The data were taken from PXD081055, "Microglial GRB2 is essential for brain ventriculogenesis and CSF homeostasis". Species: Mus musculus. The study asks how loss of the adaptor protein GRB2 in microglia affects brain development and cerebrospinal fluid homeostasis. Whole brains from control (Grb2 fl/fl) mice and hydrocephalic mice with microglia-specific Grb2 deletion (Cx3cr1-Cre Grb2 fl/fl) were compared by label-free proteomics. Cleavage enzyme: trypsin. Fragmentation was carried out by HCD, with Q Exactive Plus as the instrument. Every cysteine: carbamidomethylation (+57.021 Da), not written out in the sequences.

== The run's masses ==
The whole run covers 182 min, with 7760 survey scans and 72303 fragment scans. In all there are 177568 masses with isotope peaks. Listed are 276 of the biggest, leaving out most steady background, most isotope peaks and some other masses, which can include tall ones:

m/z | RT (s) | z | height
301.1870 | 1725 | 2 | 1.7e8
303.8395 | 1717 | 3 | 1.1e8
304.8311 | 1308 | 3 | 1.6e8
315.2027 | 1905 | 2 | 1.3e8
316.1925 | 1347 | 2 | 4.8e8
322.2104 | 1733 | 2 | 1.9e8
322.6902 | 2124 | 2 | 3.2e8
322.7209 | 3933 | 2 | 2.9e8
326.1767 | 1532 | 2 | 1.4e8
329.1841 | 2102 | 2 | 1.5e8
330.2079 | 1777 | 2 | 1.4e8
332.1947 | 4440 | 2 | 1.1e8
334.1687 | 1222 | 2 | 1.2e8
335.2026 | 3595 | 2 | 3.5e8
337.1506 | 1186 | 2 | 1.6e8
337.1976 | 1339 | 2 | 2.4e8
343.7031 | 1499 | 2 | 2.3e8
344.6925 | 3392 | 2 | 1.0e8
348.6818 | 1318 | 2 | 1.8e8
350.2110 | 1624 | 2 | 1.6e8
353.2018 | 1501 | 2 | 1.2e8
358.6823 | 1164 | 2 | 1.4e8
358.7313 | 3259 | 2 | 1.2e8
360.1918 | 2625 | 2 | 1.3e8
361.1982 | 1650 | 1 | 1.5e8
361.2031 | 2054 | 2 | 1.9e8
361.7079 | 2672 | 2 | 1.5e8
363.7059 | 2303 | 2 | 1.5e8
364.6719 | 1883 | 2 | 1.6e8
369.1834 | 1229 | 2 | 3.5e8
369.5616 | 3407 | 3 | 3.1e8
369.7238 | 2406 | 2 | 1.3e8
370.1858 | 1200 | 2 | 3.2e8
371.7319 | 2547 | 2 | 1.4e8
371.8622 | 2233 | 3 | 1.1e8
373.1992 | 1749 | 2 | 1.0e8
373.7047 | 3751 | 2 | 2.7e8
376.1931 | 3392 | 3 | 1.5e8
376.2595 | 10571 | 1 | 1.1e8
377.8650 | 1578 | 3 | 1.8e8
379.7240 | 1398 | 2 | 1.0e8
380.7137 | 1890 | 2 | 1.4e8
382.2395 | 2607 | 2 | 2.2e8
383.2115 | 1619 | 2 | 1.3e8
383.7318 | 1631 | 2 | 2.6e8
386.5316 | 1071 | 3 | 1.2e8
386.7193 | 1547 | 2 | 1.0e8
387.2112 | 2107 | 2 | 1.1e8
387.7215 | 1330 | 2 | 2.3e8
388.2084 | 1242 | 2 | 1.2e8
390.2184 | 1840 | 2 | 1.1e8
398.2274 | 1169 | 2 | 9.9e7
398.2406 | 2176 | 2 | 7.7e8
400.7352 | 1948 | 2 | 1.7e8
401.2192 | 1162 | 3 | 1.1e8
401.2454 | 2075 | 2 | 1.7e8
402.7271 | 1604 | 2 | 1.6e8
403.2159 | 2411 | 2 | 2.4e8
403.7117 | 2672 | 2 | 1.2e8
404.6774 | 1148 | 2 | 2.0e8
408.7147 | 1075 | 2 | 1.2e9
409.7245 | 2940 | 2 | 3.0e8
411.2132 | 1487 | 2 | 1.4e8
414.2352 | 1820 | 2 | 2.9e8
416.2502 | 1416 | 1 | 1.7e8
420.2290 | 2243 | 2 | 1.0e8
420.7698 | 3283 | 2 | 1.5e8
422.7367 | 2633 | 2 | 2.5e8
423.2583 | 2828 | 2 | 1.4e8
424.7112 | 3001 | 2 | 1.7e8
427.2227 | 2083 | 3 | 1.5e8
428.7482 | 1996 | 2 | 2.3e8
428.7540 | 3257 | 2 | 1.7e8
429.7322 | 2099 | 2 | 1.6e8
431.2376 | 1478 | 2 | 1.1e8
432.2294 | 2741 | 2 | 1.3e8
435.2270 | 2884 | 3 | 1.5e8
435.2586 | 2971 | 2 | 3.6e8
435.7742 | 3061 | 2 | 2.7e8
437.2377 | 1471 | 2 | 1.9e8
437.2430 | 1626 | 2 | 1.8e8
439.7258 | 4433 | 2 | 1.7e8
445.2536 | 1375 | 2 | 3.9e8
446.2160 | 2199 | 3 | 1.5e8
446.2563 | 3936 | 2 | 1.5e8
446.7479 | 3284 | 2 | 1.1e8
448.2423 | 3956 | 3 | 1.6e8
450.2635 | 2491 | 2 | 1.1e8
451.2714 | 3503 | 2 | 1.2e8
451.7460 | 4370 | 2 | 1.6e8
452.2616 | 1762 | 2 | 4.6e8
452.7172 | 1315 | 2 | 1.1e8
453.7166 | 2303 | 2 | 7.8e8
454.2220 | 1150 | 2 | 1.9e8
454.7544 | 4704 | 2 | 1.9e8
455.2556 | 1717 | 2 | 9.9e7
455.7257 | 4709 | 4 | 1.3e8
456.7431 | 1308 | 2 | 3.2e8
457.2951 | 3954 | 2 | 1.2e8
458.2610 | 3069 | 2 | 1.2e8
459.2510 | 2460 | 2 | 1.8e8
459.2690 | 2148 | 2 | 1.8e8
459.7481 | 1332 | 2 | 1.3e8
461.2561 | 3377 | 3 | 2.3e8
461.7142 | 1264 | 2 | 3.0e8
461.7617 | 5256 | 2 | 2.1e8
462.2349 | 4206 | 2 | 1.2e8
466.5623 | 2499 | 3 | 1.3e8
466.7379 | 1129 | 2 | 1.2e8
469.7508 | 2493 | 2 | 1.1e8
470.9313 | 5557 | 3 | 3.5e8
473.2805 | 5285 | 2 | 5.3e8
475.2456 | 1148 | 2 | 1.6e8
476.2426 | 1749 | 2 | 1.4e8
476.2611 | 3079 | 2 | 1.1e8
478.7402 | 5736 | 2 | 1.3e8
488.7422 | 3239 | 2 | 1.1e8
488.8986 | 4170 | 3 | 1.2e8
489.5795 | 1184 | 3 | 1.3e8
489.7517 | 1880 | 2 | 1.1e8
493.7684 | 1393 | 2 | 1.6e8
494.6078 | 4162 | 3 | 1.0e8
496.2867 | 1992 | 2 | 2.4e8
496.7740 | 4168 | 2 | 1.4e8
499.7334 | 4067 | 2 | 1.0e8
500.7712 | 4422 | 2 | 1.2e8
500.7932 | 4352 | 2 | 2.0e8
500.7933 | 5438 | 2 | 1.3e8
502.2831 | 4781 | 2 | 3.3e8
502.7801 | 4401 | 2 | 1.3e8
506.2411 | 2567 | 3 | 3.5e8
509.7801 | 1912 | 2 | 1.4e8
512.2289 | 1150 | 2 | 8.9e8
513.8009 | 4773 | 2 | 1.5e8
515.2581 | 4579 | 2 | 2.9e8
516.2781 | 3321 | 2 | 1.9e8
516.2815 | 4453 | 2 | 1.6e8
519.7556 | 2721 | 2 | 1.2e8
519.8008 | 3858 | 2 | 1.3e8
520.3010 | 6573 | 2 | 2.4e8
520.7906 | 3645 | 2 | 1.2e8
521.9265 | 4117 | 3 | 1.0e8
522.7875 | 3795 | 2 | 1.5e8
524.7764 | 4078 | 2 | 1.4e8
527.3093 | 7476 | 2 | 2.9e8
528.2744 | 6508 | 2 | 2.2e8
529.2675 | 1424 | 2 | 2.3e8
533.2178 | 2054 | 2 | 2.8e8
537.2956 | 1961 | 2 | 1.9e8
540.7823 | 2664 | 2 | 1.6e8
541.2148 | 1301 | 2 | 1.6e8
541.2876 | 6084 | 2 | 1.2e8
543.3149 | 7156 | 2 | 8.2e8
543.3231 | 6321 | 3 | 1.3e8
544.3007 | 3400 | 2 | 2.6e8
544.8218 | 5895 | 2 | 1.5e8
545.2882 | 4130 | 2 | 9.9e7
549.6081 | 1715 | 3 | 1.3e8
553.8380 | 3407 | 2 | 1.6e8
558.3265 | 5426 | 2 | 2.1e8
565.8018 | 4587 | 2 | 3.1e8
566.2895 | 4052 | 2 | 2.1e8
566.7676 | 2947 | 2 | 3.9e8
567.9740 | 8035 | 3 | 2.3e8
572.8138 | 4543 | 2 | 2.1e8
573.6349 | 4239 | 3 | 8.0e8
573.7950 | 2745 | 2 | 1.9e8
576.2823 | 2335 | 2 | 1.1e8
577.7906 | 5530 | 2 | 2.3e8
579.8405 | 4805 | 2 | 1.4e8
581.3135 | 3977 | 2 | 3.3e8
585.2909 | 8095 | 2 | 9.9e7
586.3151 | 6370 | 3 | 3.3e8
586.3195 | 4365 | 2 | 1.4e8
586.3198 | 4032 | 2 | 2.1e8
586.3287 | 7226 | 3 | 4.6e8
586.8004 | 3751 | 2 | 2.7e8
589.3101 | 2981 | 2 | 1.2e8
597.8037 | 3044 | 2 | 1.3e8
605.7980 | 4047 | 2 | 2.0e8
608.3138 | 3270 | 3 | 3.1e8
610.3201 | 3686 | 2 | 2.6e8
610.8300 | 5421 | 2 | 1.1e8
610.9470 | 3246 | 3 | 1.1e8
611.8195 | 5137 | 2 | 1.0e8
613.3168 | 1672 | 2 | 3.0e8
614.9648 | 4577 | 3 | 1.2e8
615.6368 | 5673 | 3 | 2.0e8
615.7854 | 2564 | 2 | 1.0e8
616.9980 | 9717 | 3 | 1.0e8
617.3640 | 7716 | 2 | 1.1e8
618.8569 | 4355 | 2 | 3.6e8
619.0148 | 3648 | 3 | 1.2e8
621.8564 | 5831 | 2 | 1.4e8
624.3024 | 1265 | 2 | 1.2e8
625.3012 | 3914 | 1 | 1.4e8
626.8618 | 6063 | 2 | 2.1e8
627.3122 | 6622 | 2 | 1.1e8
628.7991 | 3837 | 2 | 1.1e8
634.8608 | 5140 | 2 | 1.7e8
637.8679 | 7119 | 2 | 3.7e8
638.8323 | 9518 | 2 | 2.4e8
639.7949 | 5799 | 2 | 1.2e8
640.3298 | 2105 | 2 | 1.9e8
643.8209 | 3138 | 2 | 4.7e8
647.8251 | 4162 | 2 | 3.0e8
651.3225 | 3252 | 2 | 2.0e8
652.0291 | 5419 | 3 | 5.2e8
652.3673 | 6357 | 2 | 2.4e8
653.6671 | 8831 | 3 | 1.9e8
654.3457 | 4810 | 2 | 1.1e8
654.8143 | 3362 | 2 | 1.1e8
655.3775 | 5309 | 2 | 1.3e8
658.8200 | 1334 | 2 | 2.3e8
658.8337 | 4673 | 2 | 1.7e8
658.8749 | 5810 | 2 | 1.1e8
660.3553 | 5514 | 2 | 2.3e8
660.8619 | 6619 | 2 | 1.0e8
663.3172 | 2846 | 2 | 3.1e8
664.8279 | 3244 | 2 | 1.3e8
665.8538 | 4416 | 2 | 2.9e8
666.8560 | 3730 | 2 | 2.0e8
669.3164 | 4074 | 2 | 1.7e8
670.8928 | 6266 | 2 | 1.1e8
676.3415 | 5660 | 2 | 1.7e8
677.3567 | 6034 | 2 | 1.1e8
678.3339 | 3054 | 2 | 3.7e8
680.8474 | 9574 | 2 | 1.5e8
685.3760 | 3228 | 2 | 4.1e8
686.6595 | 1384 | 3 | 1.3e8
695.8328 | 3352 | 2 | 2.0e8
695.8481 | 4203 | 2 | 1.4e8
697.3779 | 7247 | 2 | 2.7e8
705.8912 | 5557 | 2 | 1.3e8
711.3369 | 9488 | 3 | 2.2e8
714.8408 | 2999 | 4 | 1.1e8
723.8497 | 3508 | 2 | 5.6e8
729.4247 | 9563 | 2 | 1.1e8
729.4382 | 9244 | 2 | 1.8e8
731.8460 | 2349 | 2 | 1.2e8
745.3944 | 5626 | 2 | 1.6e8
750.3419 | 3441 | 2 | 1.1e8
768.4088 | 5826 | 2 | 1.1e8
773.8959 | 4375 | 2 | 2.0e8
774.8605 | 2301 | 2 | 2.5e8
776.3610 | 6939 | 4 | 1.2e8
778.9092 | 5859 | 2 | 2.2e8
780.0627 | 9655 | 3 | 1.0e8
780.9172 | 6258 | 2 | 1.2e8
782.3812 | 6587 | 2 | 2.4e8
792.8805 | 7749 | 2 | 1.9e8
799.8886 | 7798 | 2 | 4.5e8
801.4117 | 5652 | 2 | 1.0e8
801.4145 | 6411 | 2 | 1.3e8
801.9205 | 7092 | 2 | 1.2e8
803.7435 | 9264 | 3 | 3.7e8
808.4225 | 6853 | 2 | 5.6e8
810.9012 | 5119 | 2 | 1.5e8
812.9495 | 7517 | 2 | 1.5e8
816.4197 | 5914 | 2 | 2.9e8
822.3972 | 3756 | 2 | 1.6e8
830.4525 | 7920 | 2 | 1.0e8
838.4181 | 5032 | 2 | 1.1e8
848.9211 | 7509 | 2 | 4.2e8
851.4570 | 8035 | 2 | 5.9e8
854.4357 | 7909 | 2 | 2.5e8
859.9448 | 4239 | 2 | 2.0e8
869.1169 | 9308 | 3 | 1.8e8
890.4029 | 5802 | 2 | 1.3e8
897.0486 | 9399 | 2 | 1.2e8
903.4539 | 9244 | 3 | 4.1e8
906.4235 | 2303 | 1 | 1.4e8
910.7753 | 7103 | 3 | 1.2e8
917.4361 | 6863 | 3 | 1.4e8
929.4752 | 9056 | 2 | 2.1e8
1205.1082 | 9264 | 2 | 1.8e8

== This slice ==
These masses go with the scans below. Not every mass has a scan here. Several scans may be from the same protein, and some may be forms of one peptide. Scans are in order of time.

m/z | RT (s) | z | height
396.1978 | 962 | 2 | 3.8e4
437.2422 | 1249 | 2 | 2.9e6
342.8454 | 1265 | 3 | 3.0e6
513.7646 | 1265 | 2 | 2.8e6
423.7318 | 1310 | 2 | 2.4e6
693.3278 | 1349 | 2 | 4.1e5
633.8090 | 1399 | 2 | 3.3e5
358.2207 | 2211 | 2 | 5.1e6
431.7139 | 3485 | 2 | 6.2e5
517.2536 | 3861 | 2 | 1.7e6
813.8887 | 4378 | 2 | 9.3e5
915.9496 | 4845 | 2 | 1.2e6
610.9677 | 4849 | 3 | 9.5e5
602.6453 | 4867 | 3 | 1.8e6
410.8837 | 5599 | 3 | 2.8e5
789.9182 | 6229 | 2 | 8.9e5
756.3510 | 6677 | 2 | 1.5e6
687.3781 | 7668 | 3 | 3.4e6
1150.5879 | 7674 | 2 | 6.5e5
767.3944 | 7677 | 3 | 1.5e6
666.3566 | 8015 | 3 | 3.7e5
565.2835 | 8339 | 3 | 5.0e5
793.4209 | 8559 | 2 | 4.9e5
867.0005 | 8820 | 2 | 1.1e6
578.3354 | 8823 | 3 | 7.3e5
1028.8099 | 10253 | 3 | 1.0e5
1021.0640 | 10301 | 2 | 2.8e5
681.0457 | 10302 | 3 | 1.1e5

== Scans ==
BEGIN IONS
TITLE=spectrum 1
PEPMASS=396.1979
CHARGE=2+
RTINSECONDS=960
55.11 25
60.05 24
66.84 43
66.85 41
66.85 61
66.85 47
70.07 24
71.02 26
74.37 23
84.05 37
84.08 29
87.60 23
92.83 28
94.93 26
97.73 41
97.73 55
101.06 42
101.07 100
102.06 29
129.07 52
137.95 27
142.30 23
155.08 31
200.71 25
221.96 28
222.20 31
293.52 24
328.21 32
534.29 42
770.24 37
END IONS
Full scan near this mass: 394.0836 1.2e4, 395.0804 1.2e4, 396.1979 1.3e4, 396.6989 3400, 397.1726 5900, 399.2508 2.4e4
What each peak is: none made
Match: no peptide assigned

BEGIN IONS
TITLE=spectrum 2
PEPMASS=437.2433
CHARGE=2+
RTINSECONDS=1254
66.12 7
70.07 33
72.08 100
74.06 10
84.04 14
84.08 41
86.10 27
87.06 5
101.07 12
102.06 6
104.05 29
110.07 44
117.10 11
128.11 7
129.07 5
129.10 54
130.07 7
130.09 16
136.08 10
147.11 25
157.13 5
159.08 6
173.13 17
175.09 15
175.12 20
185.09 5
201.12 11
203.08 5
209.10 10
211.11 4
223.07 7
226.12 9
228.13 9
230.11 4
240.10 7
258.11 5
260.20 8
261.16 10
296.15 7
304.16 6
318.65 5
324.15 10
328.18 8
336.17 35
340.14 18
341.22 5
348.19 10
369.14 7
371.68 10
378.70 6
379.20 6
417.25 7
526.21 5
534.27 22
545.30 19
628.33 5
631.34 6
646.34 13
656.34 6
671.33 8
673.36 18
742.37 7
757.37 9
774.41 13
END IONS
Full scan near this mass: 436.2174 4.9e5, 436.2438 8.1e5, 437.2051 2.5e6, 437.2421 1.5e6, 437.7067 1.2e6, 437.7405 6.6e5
What each peak is:
  72.08 imm. V
  74.06 imm. T
  84.04 imm. E-H2O
  86.10 imm. L/I
  101.07 imm. Q
  102.06 imm. E
  173.13 a(2)
  175.12 y(1)
  201.12 b(2)
  304.16 y(2)
  328.18 y(5)-H2O^2+
  417.25 y(3)
  545.30 y(4)
  656.34 y(5)-NH3
  673.36 y(5)
  774.41 y(6)
Match: VTQQLER - very strong
Probably co-isolated: MAHWSNK, charge 2, m/z 437.21; its peaks: y(1) 147.11, b(2) 203.08, y(2) 261.16, b(3) 340.14, y(3) 348.19, y(4) 534.27, y(5) 671.33, y(6) 742.37

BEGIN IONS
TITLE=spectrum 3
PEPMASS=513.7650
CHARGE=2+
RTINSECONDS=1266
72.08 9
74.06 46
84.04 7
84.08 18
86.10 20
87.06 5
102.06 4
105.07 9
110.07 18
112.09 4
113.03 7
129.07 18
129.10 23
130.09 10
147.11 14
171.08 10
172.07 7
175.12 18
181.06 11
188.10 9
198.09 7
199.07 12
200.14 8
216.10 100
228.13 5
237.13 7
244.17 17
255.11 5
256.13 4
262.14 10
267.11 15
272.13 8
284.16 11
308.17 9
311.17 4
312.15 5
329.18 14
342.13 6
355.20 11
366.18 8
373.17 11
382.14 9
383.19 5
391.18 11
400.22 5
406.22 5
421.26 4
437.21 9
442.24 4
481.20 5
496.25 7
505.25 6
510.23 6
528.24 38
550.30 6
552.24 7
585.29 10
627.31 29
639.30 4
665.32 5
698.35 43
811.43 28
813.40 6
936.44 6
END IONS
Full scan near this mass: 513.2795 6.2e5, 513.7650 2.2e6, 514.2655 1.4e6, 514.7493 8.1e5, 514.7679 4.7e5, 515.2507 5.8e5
What each peak is:
  72.08 imm. V
  74.06 a(1)
  84.04 imm. E-H2O
  84.08 imm. K-NH3
  86.10 imm. L/I
  87.06 imm. N
  102.06 imm. E
  110.07 imm. H
  129.10 y(1)-H2O
  130.09 y(1)-NH3
  147.11 y(1)
  188.10 a(2)
  198.09 b(2)-H2O
  199.07 b(2)-NH3
  200.14 internal NL-CO
  216.10 b(2)
  228.13 internal NL
  237.13 internal VH
  262.14 y(2)
  267.11 internal HE
  308.17 internal AVH
  311.17 b(3)-H2O
  312.15 b(3)-NH3
  329.18 b(3)
  366.18 internal VHE
  373.17 y(3)-H2O
  382.14 internal HED
  391.18 y(3)
  400.22 b(4)
  406.22 y(7)^2+
  421.26 internal LAVH
  437.21 internal AVHE
  481.20 internal VHED
  505.25 precursor-NH3^2+
  510.23 y(4)-H2O
  528.24 y(4)
  627.31 y(5)
  698.35 y(6)
  811.43 y(7)
Match: TNLAVHEDK - very strong

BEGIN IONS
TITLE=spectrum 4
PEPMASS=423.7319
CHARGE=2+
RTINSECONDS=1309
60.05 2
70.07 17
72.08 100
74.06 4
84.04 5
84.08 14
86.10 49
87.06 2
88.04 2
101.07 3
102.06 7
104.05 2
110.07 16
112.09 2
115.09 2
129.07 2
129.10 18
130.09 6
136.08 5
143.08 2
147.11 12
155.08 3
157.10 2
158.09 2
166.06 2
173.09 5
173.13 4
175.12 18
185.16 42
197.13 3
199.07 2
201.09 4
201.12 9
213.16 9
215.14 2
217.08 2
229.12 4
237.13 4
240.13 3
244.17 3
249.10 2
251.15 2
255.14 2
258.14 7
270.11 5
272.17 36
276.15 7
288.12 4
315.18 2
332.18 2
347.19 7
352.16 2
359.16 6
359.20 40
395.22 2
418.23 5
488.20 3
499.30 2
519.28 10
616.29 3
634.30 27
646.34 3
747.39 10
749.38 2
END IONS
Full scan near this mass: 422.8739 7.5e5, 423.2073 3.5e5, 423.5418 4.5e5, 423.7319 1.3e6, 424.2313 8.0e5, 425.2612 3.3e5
What each peak is:
  72.08 imm. V
  74.06 imm. T
  84.04 imm. E-H2O
  84.08 imm. K-NH3
  86.10 imm. L/I
  88.04 imm. D
  102.06 imm. E
  115.09 internal AA-CO
  129.10 y(1)-H2O
  130.09 y(1)-NH3
  143.08 internal AA
  147.11 y(1)
  155.08 internal TA-H2O
  173.09 internal TA
  185.16 a(2)
  199.07 internal DT-H2O
  201.09 internal AE
  201.12 internal LD-CO
  213.16 b(2)
  217.08 internal DT
  229.12 internal LD
  258.14 y(2)-H2O
  270.11 internal DTA-H2O
  276.15 y(2)
  288.12 internal DTA
  347.19 y(3)
  359.16 internal DTAA
  418.23 y(4)
  519.28 y(5)
  616.29 y(6)-H2O
  634.30 y(6)
  747.39 y(7)
Match: VLDTAAEK - very strong

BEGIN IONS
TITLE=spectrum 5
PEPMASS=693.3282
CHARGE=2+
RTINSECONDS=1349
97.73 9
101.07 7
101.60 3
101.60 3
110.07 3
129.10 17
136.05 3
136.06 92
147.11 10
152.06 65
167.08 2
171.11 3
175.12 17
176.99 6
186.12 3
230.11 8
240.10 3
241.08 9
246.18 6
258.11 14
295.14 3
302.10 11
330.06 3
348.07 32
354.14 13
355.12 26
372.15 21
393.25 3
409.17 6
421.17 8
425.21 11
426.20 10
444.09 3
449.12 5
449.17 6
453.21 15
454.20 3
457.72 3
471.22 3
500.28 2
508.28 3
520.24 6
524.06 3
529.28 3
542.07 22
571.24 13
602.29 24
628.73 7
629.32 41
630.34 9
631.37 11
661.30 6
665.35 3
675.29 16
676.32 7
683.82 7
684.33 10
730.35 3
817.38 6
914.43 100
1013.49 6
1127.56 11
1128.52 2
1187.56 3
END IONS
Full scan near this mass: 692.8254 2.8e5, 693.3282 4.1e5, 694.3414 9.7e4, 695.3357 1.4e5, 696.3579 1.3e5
What each peak is:
  101.07 a(1)
  175.12 y(1)
  230.11 a(2)
  240.10 b(2)-H2O
  241.08 b(2)-NH3
  258.11 b(2)
  354.14 b(3)-H2O
  355.12 b(3)-NH3
  372.15 b(3)
  453.21 b(4)-H2O
  454.20 b(4)-NH3
  457.72 y(8)^2+
  471.22 b(4)
  602.29 y(5)
  683.82 precursor-H2O^2+
  730.35 y(6)
  817.38 y(7)
  914.43 y(8)
  1013.49 y(9)
  1127.56 y(10)
Match: QENVPSQPSQDR as its M+1 isotope - very strong

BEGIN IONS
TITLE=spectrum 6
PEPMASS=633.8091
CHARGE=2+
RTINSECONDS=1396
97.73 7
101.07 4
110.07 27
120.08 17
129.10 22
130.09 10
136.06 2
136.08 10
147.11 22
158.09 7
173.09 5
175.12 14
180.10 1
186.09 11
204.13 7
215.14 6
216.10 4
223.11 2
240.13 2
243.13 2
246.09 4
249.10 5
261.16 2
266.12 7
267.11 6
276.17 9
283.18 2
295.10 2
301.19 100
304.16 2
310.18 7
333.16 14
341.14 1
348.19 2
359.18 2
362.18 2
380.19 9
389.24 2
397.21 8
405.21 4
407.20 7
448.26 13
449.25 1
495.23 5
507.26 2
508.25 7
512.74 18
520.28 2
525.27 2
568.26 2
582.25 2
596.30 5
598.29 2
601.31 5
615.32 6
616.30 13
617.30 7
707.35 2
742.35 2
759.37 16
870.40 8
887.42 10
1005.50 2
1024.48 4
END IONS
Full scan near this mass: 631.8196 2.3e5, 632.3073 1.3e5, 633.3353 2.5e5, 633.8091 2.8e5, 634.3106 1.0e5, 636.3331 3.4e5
What each peak is:
  101.07 imm. Q
  110.07 imm. H
  129.10 y(1)-H2O
  130.09 y(1)-NH3
  136.08 imm. Y
  147.11 y(1)
  215.14 a(2)
  243.13 b(2)
  310.18 y(2)
  362.18 b(3)-H2O
  380.19 b(3)
  397.21 y(3)
  507.26 y(4)-H2O
  508.25 b(4)
  512.74 y(8)^2+
  525.27 y(4)
  568.26 y(9)-H2O^2+
  596.30 y(5)
  742.35 b(6)
  759.37 y(6)
  870.40 b(7)
  887.42 y(7)
  1024.48 y(8)
Match: LEHQYAQSYK - very strong

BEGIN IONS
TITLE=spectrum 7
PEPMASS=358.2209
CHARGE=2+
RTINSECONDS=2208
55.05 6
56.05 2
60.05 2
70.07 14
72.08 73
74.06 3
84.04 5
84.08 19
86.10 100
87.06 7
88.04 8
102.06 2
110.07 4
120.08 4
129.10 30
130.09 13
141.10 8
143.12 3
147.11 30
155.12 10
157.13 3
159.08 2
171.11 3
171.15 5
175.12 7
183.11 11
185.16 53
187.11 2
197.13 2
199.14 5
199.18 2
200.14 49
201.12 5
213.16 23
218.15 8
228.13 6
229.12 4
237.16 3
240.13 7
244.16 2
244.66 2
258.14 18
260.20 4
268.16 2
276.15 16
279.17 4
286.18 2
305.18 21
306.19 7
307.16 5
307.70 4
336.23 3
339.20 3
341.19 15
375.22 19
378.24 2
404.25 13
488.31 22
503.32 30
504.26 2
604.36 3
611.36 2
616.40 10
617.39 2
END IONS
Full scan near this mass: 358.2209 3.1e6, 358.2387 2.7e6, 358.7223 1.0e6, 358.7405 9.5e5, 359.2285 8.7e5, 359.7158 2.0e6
What each peak is:
  60.05 imm. S
  70.07 imm. P
  72.08 imm. V
  74.06 a(1)
  84.08 imm. K-NH3
  86.10 imm. L/I
  129.10 y(1)-H2O
  130.09 y(1)-NH3
  147.11 y(1)
  171.11 a(2)
  240.13 internal AVS-H2O
  258.14 internal AVS
  260.20 y(2)
  268.16 internal PAV
  307.70 y(6)^2+
Match: TPAVSLK - weak / LGGIVEK - very weak
The fragments do not clearly separate these candidates.

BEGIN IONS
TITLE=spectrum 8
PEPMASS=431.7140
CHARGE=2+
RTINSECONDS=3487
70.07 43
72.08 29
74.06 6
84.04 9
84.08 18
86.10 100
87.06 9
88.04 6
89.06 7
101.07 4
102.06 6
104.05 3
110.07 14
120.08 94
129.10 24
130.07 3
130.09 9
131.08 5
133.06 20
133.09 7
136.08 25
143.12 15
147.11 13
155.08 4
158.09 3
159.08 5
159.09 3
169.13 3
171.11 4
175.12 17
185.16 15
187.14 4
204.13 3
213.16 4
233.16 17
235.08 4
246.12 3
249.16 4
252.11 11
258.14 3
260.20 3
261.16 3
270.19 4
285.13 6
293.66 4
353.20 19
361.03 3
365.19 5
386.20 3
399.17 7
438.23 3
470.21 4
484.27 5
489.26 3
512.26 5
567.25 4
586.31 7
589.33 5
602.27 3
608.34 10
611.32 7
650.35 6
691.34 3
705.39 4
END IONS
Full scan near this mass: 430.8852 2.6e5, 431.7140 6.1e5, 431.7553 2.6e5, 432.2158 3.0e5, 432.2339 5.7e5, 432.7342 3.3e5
What each peak is: none made
Match: no reliable match

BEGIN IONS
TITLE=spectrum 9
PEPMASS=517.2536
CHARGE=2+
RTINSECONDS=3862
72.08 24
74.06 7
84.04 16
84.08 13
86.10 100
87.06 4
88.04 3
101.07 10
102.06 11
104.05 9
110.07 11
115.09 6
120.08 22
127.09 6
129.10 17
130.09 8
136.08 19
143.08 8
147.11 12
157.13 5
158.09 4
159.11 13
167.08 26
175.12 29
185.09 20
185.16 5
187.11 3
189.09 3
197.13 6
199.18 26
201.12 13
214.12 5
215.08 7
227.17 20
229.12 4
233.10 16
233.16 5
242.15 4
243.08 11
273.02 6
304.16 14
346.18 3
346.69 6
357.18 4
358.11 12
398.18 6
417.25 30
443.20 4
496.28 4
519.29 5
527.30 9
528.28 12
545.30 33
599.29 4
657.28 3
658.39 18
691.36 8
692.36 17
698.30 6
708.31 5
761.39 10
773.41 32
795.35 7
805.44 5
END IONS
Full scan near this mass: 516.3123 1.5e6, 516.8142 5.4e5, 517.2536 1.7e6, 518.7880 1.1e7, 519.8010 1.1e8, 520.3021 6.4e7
What each peak is:
  84.04 imm. E-H2O
  86.10 imm. L/I
  88.04 imm. D
  101.07 imm. Q
  102.06 a(1)
  104.05 imm. M
  158.09 y(1)-NH3
  175.12 y(1)
  201.12 internal DL-CO
  229.12 internal DL
  233.10 a(2)
  242.15 internal LQ
  243.08 b(2)-H2O
  304.16 y(2)
  357.18 internal DLQ
  358.11 b(3)-H2O
  417.25 y(3)
  527.30 y(4)-H2O
  528.28 y(4)-NH3
  545.30 y(4)
  658.39 y(5)
  773.41 y(6)
Match: EMDLQIER - very strong

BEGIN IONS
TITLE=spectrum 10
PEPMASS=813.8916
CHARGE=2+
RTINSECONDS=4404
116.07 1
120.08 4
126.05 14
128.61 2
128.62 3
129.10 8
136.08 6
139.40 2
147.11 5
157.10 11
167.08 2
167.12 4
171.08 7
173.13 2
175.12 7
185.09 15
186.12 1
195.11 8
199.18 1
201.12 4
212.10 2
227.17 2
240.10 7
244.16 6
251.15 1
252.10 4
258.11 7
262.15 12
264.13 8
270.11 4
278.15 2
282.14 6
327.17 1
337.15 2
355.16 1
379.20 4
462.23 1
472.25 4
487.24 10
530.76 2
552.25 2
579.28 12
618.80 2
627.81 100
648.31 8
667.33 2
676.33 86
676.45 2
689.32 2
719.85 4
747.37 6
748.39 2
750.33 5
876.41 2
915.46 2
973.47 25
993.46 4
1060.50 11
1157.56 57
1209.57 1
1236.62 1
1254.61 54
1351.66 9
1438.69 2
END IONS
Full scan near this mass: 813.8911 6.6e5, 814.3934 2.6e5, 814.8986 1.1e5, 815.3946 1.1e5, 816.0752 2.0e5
What each peak is:
  157.10 internal SP-CO
  167.08 internal SP-H2O
  167.12 internal PP-CO
  171.08 b(2)-H2O
  175.12 y(1)
  185.09 internal SP
  195.11 internal PP
  258.11 b(3)-H2O
  262.15 y(2)
  264.13 internal SPP-H2O
  282.14 internal SPP
  355.16 b(4)-H2O
  379.20 internal SPPP
  462.23 y(4)
  487.24 y(8)^2+
  530.76 y(9)^2+
  579.28 y(10)^2+
  618.80 y(11)-H2O^2+
  627.81 y(11)^2+
  648.31 y(5)
  667.33 y(12)-H2O^2+
  676.33 y(12)^2+
  719.85 y(13)^2+
  747.37 y(6)
  973.47 y(8)
  1060.50 y(9)
  1157.56 y(10)
  1254.61 y(11)
  1351.66 y(12)
  1438.69 y(13)
Match: STSPPPSPEVWAESR - very strong

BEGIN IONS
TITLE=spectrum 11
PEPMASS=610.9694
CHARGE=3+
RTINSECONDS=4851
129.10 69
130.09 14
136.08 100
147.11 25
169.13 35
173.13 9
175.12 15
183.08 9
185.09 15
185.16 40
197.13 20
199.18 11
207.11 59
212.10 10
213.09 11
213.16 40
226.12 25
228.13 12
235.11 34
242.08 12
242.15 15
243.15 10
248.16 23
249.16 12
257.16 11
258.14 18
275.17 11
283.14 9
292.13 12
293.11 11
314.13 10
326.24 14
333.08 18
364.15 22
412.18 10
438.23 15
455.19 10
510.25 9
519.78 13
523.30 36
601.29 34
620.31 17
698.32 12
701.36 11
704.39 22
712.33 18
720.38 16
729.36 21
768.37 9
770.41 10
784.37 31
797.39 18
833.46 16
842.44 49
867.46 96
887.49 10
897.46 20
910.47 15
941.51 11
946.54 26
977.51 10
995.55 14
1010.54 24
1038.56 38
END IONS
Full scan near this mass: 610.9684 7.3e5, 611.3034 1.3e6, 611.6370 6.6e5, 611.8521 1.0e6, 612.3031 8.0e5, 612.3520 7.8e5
What each peak is:
  129.10 y(1)-H2O
  130.09 y(1)-NH3
  136.08 imm. Y
  147.11 y(1)
  207.11 a(2)
  235.11 b(2)
  257.16 y(2)-H2O
  258.14 y(2)-NH3
  275.17 y(2)
  364.15 b(3)
  455.19 internal QYY
  519.78 y(8)^2+
  601.29 y(4)
  712.33 y(5)-NH3
  729.36 y(5)
  842.44 y(6)
  941.51 y(7)
  1038.56 y(8)
Match: AYEAQTEPVLQYYQK - very strong

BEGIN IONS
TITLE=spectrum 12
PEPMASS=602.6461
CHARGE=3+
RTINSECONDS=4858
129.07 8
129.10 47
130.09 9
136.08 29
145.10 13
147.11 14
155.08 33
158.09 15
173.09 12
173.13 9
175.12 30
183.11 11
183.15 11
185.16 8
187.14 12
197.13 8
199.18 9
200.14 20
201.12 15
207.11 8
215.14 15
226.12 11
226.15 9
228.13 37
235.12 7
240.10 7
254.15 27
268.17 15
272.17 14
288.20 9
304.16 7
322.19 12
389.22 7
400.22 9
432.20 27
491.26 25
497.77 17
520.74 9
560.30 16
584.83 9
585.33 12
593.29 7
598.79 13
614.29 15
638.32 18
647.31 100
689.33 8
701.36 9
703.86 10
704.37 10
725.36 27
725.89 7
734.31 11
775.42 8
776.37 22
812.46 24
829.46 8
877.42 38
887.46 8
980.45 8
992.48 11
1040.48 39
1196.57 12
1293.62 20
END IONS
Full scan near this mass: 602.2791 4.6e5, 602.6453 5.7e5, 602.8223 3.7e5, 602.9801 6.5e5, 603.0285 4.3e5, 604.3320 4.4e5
What each peak is:
  136.08 imm. Y
  145.10 a(2)
  155.08 b(2)-H2O
  158.09 y(1)-NH3
  173.09 b(2)
  175.12 y(1)
  187.14 internal TL-CO
  197.13 internal TL-H2O
  200.14 internal LN-CO
  215.14 internal TL
  226.15 internal KP
  228.13 internal LN
  254.15 internal PGV
  268.17 b(3)-H2O
  400.22 b(4)
  432.20 y(3)
  520.74 y(8)^2+
  560.30 y(4)
  598.79 y(10)^2+
  638.32 y(11)-H2O^2+
  647.31 y(11)^2+
  689.33 y(5)
  703.86 y(12)^2+
  776.37 y(6)
  877.42 y(7)
  1040.48 y(8)
  1196.57 y(10)
  1293.62 y(11)
Match: ATLNLPGVYTSEKPCR - very strong

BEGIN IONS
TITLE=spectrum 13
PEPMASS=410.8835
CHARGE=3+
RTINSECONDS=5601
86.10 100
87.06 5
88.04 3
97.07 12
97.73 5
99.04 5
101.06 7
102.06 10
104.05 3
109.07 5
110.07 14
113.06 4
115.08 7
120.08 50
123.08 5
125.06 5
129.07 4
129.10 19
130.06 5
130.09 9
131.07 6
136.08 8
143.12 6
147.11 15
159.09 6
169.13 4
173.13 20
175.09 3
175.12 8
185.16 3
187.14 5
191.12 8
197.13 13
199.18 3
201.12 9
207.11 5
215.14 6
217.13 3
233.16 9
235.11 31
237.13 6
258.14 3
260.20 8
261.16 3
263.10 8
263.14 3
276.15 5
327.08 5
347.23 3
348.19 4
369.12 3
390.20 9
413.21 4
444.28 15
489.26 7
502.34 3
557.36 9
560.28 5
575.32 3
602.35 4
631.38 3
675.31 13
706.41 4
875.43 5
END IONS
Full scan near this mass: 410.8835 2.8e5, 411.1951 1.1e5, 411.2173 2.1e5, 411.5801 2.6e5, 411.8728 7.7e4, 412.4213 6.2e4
What each peak is:
  86.10 imm. L/I
  88.04 imm. D
  102.06 a(1)
  110.07 imm. H
  120.08 imm. F
  129.10 y(1)-H2O
  130.09 y(1)-NH3
  147.11 y(1)
  173.13 internal LS-CO
  201.12 internal LS
  207.11 y(3)^2+
  215.14 a(2)
  235.11 internal DF-CO
  258.14 y(2)-H2O
  263.10 internal DF
  276.15 y(2)
  413.21 y(3)
  560.28 y(4)
  675.31 y(5)
  875.43 y(7)
Match: ELLSLDFHEK - very strong
Probably co-isolated: KLFLEIVNEK, charge 3, m/z 411.58; its peaks: y(3) 390.20, y(4) 489.26, b(4) 502.34, y(5) 602.35, b(5) 631.38

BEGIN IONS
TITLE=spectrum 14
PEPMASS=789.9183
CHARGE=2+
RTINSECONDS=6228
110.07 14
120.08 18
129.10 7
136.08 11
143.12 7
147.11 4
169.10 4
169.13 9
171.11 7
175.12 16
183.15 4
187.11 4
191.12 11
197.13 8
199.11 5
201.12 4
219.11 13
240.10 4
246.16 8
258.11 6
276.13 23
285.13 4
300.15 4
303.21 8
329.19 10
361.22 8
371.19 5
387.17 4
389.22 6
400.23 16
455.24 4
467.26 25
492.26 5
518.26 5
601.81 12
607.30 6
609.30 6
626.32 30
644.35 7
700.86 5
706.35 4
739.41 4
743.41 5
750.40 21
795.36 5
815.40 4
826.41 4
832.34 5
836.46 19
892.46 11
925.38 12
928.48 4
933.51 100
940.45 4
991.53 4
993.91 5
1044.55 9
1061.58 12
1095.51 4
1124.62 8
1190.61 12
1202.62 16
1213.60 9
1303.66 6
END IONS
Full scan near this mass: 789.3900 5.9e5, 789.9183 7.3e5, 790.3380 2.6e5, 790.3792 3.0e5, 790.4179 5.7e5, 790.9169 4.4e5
What each peak is:
  120.08 imm. F
  143.12 internal GL-CO
  169.10 internal AP
  171.11 internal GL
  175.12 y(1)
  191.12 a(2)
  219.11 b(2)
  240.10 internal EQ-H2O
  258.11 internal EQ
  276.13 b(3)
  329.19 y(3)
  361.22 a(4)
  371.19 internal LEQ
  389.22 b(4)
  400.23 y(4)
  467.26 y(9)^2+
  518.26 b(5)
  609.30 y(6)-NH3
  626.32 y(6)
  739.41 y(7)
  836.46 y(8)
  933.51 y(9)
  1044.55 y(10)-NH3
  1061.58 y(10)
  1190.61 y(11)
Match: AFGLEQPPLPEAPGR - very strong

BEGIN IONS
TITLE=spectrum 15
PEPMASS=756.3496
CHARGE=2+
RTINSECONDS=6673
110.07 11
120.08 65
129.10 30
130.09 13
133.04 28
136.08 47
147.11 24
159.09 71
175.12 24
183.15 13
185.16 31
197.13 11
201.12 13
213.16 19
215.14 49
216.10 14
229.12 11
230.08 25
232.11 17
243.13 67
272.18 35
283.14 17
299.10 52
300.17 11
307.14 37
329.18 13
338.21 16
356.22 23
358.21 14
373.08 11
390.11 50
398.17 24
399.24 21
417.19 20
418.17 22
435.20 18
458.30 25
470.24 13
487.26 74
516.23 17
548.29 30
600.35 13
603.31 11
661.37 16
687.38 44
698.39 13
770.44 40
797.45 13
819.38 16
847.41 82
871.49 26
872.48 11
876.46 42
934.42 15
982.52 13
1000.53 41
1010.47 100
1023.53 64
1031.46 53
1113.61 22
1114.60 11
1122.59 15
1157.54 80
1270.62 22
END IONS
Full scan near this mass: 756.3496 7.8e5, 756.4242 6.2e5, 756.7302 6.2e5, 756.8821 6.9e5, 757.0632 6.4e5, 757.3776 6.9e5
What each peak is:
  120.08 imm. F
  129.10 y(1)-H2O
  130.09 y(1)-NH3
  133.04 imm. C(cam)
  147.11 y(1)
  230.08 b(2)
  307.14 y(2)
  329.18 internal SQL
  373.08 b(3)-NH3
  390.11 b(3)
  417.19 y(3)-H2O
  418.17 y(3)-NH3
  435.20 y(3)
  548.29 y(4)
  661.37 y(5)
  876.46 y(7)
  1023.53 y(8)
  1122.59 y(9)
Match: NDCVFSQLLQCK - very strong
Probably co-isolated: LVGQGATAVLLDVPDSEGEAQAK, charge 3, m/z 756.73; its peaks: b(2) 213.16, y(6) 603.31, b(9) 797.45, y(8) 819.38, y(10) 1031.46

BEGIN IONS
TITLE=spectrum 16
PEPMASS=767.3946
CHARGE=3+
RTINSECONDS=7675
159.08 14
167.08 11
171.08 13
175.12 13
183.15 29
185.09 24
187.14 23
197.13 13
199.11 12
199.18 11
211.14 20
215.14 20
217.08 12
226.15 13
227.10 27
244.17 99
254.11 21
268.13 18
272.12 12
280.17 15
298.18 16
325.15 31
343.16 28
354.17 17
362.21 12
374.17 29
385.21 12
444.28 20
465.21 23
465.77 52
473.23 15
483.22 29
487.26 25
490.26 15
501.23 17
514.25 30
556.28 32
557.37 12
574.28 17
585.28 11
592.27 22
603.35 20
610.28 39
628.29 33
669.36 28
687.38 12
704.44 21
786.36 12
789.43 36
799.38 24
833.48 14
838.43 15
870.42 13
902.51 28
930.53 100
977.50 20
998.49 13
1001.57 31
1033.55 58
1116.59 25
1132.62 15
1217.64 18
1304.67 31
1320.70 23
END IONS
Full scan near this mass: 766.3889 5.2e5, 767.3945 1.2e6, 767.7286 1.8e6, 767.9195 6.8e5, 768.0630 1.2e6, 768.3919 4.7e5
What each peak is:
  159.08 b(2)
  226.15 y(2)-H2O
  244.17 y(2)
  254.11 internal PSS-H2O
  272.12 internal PSS
  280.17 internal PLS-H2O
  298.18 internal PLS
  325.15 b(4)-H2O
  343.16 b(4)
  374.17 internal PEF
  444.28 y(4)
  465.77 y(8)^2+
  473.23 a(6)
  483.22 b(6)-H2O
  487.26 internal PEFL
  501.23 b(6)
  514.25 internal PLSTD
  557.37 y(5)
  574.28 internal PEFLS
  585.28 internal PLSTDA
  687.38 internal PEFLSI
  704.44 y(6)
  786.36 b(9)
  833.48 y(7)
  930.53 y(8)
  1001.57 y(9)
  1116.59 y(10)
  1217.64 y(11)
  1304.67 y(12)
Match: SAPSSAPSTPLSTDAPEFLSIPK - very strong

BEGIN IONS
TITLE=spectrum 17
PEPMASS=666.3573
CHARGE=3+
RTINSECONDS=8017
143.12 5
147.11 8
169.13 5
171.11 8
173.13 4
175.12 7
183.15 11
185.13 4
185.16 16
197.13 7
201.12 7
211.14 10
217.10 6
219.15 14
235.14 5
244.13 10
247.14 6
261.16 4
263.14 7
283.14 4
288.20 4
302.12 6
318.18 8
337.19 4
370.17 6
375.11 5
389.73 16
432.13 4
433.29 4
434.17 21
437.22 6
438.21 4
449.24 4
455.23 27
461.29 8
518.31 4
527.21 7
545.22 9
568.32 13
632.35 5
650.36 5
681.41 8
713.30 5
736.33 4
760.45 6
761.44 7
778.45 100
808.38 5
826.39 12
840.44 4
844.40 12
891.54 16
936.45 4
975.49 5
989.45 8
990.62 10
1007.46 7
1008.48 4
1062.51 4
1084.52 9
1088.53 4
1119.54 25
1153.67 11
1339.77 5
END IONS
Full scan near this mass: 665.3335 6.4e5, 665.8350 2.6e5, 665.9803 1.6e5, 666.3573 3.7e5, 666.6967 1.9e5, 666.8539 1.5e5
What each peak is:
  143.12 a(2)
  147.11 y(1)
  171.11 b(2)
  173.13 internal IS-CO
  183.15 internal IP-CO
  201.12 internal IS
  211.14 internal IP
  235.14 internal VY-CO
  244.13 y(2)-NH3
  261.16 y(2)
  263.14 internal VY
  318.18 y(3)
  375.11 internal SGDD
  389.73 y(7)^2+
  437.22 y(4)-H2O
  438.21 y(4)-NH3
  449.24 internal SVYV
  455.23 y(4)
  461.29 internal PLIH
  518.31 internal PLIHG
  527.21 b(6)-H2O
  545.22 b(6)
  568.32 y(5)
  632.35 internal PLIHGN
  681.41 y(6)
  761.44 y(7)-NH3
  778.45 y(7)
  826.39 b(9)-H2O
  844.40 b(9)
  891.54 y(8)
  989.45 b(10)-H2O
  1007.46 b(10)
  1088.53 b(11)-H2O
  1153.67 y(10)
  1339.77 y(12)
Match: LGSGDDISVYVIPLIHGNK - strong

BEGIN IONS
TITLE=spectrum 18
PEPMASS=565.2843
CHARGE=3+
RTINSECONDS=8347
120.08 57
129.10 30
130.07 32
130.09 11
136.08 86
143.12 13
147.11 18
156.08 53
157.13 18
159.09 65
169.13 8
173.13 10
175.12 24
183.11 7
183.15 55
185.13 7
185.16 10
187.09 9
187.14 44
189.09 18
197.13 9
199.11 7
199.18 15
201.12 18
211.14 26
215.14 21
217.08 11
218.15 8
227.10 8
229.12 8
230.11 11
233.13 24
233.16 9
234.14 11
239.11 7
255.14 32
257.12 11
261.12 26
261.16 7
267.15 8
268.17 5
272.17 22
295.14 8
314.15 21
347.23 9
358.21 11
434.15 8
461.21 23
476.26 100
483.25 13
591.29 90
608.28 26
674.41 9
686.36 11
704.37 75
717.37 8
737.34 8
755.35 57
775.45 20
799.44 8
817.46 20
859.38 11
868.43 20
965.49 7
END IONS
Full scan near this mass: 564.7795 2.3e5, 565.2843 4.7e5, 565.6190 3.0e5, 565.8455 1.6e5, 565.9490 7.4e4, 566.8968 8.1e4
What each peak is:
  120.08 imm. F
  159.09 imm. W
  175.12 y(1)
  187.14 a(2)
  197.13 b(2)-H2O
  201.12 internal LD-CO
  215.14 b(2)
  229.12 internal LD
  230.11 internal TQ
  255.14 y(2)-NH3
  272.17 y(2)
  434.15 internal CSW
  476.26 y(4)
  591.29 y(5)
  686.36 y(6)-H2O
  704.37 y(6)
  817.46 y(7)
  859.38 b(7)-H2O
Match: TLTQCSWLLDGFPR - very strong

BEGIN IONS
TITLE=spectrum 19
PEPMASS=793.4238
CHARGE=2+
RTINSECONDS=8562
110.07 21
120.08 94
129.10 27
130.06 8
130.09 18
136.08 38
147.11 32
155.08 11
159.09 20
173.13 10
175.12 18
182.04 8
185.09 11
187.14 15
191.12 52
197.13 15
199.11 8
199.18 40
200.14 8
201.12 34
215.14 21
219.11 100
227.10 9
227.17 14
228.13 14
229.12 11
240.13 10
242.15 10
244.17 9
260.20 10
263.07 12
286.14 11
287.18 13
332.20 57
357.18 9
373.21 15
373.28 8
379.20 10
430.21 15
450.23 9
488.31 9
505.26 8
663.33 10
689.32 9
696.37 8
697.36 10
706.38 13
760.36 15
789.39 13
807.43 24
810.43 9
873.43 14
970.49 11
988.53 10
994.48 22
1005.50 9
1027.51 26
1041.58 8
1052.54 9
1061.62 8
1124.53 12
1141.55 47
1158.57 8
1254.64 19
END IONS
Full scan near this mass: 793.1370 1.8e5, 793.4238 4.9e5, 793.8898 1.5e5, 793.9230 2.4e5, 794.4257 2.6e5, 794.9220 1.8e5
What each peak is:
  120.08 imm. F
  129.10 y(1)-H2O
  130.09 y(1)-NH3
  136.08 imm. Y
  147.11 y(1)
  191.12 a(2)
  199.18 internal LI-CO
  200.14 internal IN-CO
  201.12 internal DL-CO
  219.11 b(2)
  227.17 internal LI
  228.13 internal IN
  229.12 internal DL
  260.20 y(2)
  332.20 b(3)
  373.28 y(3)
  488.31 y(4)
  505.26 y(9)-H2O^2+
  706.38 y(6)
  807.43 y(7)
  970.49 y(8)
  1027.51 y(9)
  1124.53 y(10)-NH3
  1141.55 y(10)
  1254.64 y(11)
Match: AFLINGYTSMDLLK - strong

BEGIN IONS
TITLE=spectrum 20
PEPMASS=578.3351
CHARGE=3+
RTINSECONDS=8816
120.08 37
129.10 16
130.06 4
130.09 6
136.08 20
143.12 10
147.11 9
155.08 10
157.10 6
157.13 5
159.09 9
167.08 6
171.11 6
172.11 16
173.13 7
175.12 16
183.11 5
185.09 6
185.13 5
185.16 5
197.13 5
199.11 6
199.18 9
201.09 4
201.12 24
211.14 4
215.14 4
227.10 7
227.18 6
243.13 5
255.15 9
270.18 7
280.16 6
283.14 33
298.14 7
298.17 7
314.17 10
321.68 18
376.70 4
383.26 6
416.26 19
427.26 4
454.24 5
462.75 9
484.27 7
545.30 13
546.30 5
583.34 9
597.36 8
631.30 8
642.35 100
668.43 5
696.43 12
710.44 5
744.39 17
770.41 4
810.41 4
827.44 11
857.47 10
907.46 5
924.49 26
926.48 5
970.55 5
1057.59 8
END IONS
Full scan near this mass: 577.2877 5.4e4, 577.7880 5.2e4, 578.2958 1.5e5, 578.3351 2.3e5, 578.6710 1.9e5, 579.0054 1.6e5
What each peak is:
  129.10 a(2)
  143.12 internal GL-CO
  155.08 internal PG
  157.10 b(2)
  157.13 internal AL-CO
  171.11 internal GL
  175.12 y(1)
  185.13 internal AL
  199.11 internal PE-CO
  199.18 internal LL-CO
  201.09 internal EA
  211.14 internal LP
  215.14 internal LE-CO
  227.10 internal PE
  227.18 internal LL
  243.13 internal LE
  270.18 b(3)
  283.14 internal PGQ
  298.14 internal PEA
  314.17 internal LEA
  321.68 y(6)^2+
  376.70 y(7)-H2O^2+
  383.26 b(4)
  416.26 y(4)
  427.26 internal LLEA
  454.24 y(9)-NH3^2+
  462.75 y(9)^2+
  545.30 y(5)
  583.34 b(6)
  642.35 y(6)
  668.43 a(7)
  696.43 b(7)
  770.41 y(7)
  810.41 y(8)-NH3
  827.44 y(8)
  907.46 y(9)-NH3
  924.49 y(9)
Match: VGLLEALLPGQPEAVAR - very strong

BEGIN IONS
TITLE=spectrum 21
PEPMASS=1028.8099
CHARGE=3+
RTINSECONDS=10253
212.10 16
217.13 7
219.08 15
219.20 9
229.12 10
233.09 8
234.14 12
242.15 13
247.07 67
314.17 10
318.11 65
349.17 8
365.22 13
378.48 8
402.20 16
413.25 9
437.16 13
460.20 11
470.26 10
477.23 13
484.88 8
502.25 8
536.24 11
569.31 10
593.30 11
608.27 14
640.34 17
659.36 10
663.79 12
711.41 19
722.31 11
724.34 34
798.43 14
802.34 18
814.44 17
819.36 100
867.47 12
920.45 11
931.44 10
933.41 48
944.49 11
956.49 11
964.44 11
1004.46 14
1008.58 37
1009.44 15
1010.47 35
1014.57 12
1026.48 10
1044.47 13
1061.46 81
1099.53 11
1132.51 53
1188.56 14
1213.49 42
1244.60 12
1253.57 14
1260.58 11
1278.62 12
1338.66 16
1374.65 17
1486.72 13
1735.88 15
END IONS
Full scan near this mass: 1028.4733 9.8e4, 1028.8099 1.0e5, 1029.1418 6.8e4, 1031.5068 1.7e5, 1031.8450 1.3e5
What each peak is:
  233.09 b(2)-H2O
  234.14 y(2)
  314.17 internal IAE
  349.17 y(3)
  437.16 b(4)
  460.20 y(4)-NH3
  477.23 y(4)
  536.24 b(5)
  608.27 y(5)
  722.31 y(6)
  802.34 y(7)-NH3
  819.36 y(7)
  933.41 y(8)
  1004.46 y(9)
  1061.46 y(10)
  1132.51 y(11)
  1213.49 b(11)
  1260.58 y(12)
  1486.72 y(14)
Match: YSADVMSEMAQIAEALLQAGANPNMQDSK as its M+1 isotope - very strong

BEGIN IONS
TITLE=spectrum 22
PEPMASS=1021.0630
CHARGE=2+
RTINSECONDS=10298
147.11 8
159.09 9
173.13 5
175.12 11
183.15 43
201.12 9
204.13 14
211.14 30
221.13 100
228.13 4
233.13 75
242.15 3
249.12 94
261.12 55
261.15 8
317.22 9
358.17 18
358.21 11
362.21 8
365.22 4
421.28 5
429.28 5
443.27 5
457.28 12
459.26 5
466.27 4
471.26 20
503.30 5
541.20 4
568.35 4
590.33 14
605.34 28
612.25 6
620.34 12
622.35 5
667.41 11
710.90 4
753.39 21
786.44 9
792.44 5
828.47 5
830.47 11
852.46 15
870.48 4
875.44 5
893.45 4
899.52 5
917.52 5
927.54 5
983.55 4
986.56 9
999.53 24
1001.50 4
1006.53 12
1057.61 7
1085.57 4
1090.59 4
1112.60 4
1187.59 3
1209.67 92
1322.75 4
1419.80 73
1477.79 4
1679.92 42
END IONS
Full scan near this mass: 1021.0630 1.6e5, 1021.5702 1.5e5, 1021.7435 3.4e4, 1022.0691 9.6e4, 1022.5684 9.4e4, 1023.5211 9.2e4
What each peak is:
  147.11 y(1)
  159.09 imm. W
  183.15 internal IP-CO
  204.13 y(2)
  211.14 internal IP
  221.13 a(2)
  233.13 internal PY-CO
  249.12 b(2)
  261.12 internal PY
  317.22 y(3)
  358.17 internal PYP
  358.21 internal FIP
  362.21 b(3)
  421.28 internal PLPL
  457.28 internal PLFV
  459.26 b(4)
  471.26 internal IPYP
  503.30 y(4)
  568.35 internal PLPLF
  590.33 y(5)
  605.34 y(10)^2+
  620.34 internal PLFVY
  667.41 internal PLPLFV
  753.39 y(6)
  852.46 y(7)
  999.53 y(8)
  1112.60 y(9)
  1209.67 y(10)
  1322.75 y(11)
  1419.80 y(12)
  1679.92 y(14)
Match: TFIPYPLPLFVYSWIGK - very strong

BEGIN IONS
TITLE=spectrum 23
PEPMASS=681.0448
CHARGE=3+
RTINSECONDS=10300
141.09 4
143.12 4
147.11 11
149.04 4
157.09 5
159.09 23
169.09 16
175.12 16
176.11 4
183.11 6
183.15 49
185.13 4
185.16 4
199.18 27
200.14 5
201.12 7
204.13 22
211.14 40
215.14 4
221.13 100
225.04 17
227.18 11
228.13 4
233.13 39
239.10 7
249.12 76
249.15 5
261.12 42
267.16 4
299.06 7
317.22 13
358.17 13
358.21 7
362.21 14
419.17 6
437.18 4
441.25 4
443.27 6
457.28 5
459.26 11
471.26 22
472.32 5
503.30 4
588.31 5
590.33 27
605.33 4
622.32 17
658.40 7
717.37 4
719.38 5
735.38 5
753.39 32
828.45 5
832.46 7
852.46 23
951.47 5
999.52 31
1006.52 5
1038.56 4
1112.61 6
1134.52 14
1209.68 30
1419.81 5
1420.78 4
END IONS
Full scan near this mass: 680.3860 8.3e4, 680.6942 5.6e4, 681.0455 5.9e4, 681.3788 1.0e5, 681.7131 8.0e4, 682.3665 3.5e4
Same neutral mass as scan 22, in a different charge state and at about the same time. The peaks in common include scan 22's y(5), y(6), y(7), y(8), y(9), y(10), y(10)^2+ and y(12).
What each peak is:
  147.11 y(1)
  159.09 imm. W
  183.15 internal IP-CO
  204.13 y(2)
  211.14 internal IP
  221.13 a(2)
  233.13 internal PY-CO
  249.12 b(2)
  261.12 internal PY
  317.22 y(3)
  358.17 internal PYP
  358.21 internal FIP
  362.21 b(3)
  419.17 internal YSW-H2O
  437.18 internal YSW
  441.25 b(4)-H2O
  457.28 internal PLFV
  459.26 b(4)
  471.26 internal IPYP
  503.30 y(4)
  590.33 y(5)
  605.33 y(10)^2+
  622.32 b(5)
  719.38 b(6)
  735.38 y(6)-H2O
  753.39 y(6)
  832.46 b(7)
  852.46 y(7)
  999.52 y(8)
  1112.61 y(9)
  1209.68 y(10)
  1419.81 y(12)
Match: TFIPYPLPLFVYSWIGK - very strong

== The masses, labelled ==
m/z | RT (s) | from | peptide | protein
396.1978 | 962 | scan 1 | unassigned | -
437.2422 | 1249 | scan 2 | VTQQLER | Chmp6
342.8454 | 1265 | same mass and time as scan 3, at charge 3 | TNLAVHEDK | Kif5c
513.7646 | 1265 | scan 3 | TNLAVHEDK | Kif5c
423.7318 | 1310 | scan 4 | VLDTAAEK | Gria1
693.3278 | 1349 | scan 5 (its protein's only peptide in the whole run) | QENVPSQPSQDR as its M+1 isotope | Smcr8 (rests on one peptide)
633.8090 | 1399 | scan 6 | LEHQYAQSYK | Ndel1
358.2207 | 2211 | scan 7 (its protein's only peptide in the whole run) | TPAVSLK (uncertain) | Atg4c, if the peptide is right (rests on one peptide)
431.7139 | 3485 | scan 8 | unassigned | -
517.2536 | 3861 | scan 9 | EMDLQIER | Ppm1h
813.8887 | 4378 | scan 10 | STSPPPSPEVWAESR | Dmtn
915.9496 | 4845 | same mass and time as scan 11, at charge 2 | AYEAQTEPVLQYYQK | Ak3
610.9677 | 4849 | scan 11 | AYEAQTEPVLQYYQK | Ak3
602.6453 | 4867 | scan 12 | ATLNLPGVYTSEKPCR | Pitpnc1
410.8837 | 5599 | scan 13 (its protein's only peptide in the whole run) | ELLSLDFHEK | Ogfod1 (rests on one peptide)
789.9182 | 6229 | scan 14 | AFGLEQPPLPEAPGR | Nsmf
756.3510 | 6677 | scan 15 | NDCVFSQLLQCK | Ankfy1
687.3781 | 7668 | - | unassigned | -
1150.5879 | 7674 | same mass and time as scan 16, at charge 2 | SAPSSAPSTPLSTDAPEFLSIPK | Pitpnc1
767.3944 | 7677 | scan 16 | SAPSSAPSTPLSTDAPEFLSIPK | Pitpnc1
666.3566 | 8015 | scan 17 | LGSGDDISVYVIPLIHGNK | Ppm1h
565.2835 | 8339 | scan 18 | TLTQCSWLLDGFPR | Ak3
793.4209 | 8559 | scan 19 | AFLINGYTSMDLLK | Anks1b
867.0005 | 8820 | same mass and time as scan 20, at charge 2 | VGLLEALLPGQPEAVAR | Gss
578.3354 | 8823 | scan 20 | VGLLEALLPGQPEAVAR | Gss
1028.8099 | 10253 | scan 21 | YSADVMSEMAQIAEALLQAGANPNMQDSK as its M+1 isotope | Ankfy1
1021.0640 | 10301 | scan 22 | TFIPYPLPLFVYSWIGK | Ndufa9
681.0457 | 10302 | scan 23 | TFIPYPLPLFVYSWIGK | Ndufa9

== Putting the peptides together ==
- Scans 9 and 17: 2 peptides of Protein phosphatase 1H (Ppm1h, Q3UYC0). These scans cover residues 250-257 and 493-511 of its 513 residues.
- Scans 11 and 18: 2 peptides of GTP:AMP phosphotransferase AK3, mitochondrial (Ak3, Q9WTP7). These scans cover residues 81-94 and 175-189 of its 227 residues.
- Scans 12 and 16: 2 peptides of Cytoplasmic phosphatidylinositol transfer protein 1 (Pitpnc1, Q8K4R4). These scans cover residues 270-292 and 313-328 of its 332 residues.
- Scans 15 and 21: 2 peptides of Rabankyrin-5 (Ankfy1, Q810B6). These scans cover residues 338-366 and 379-390 of its 1169 residues.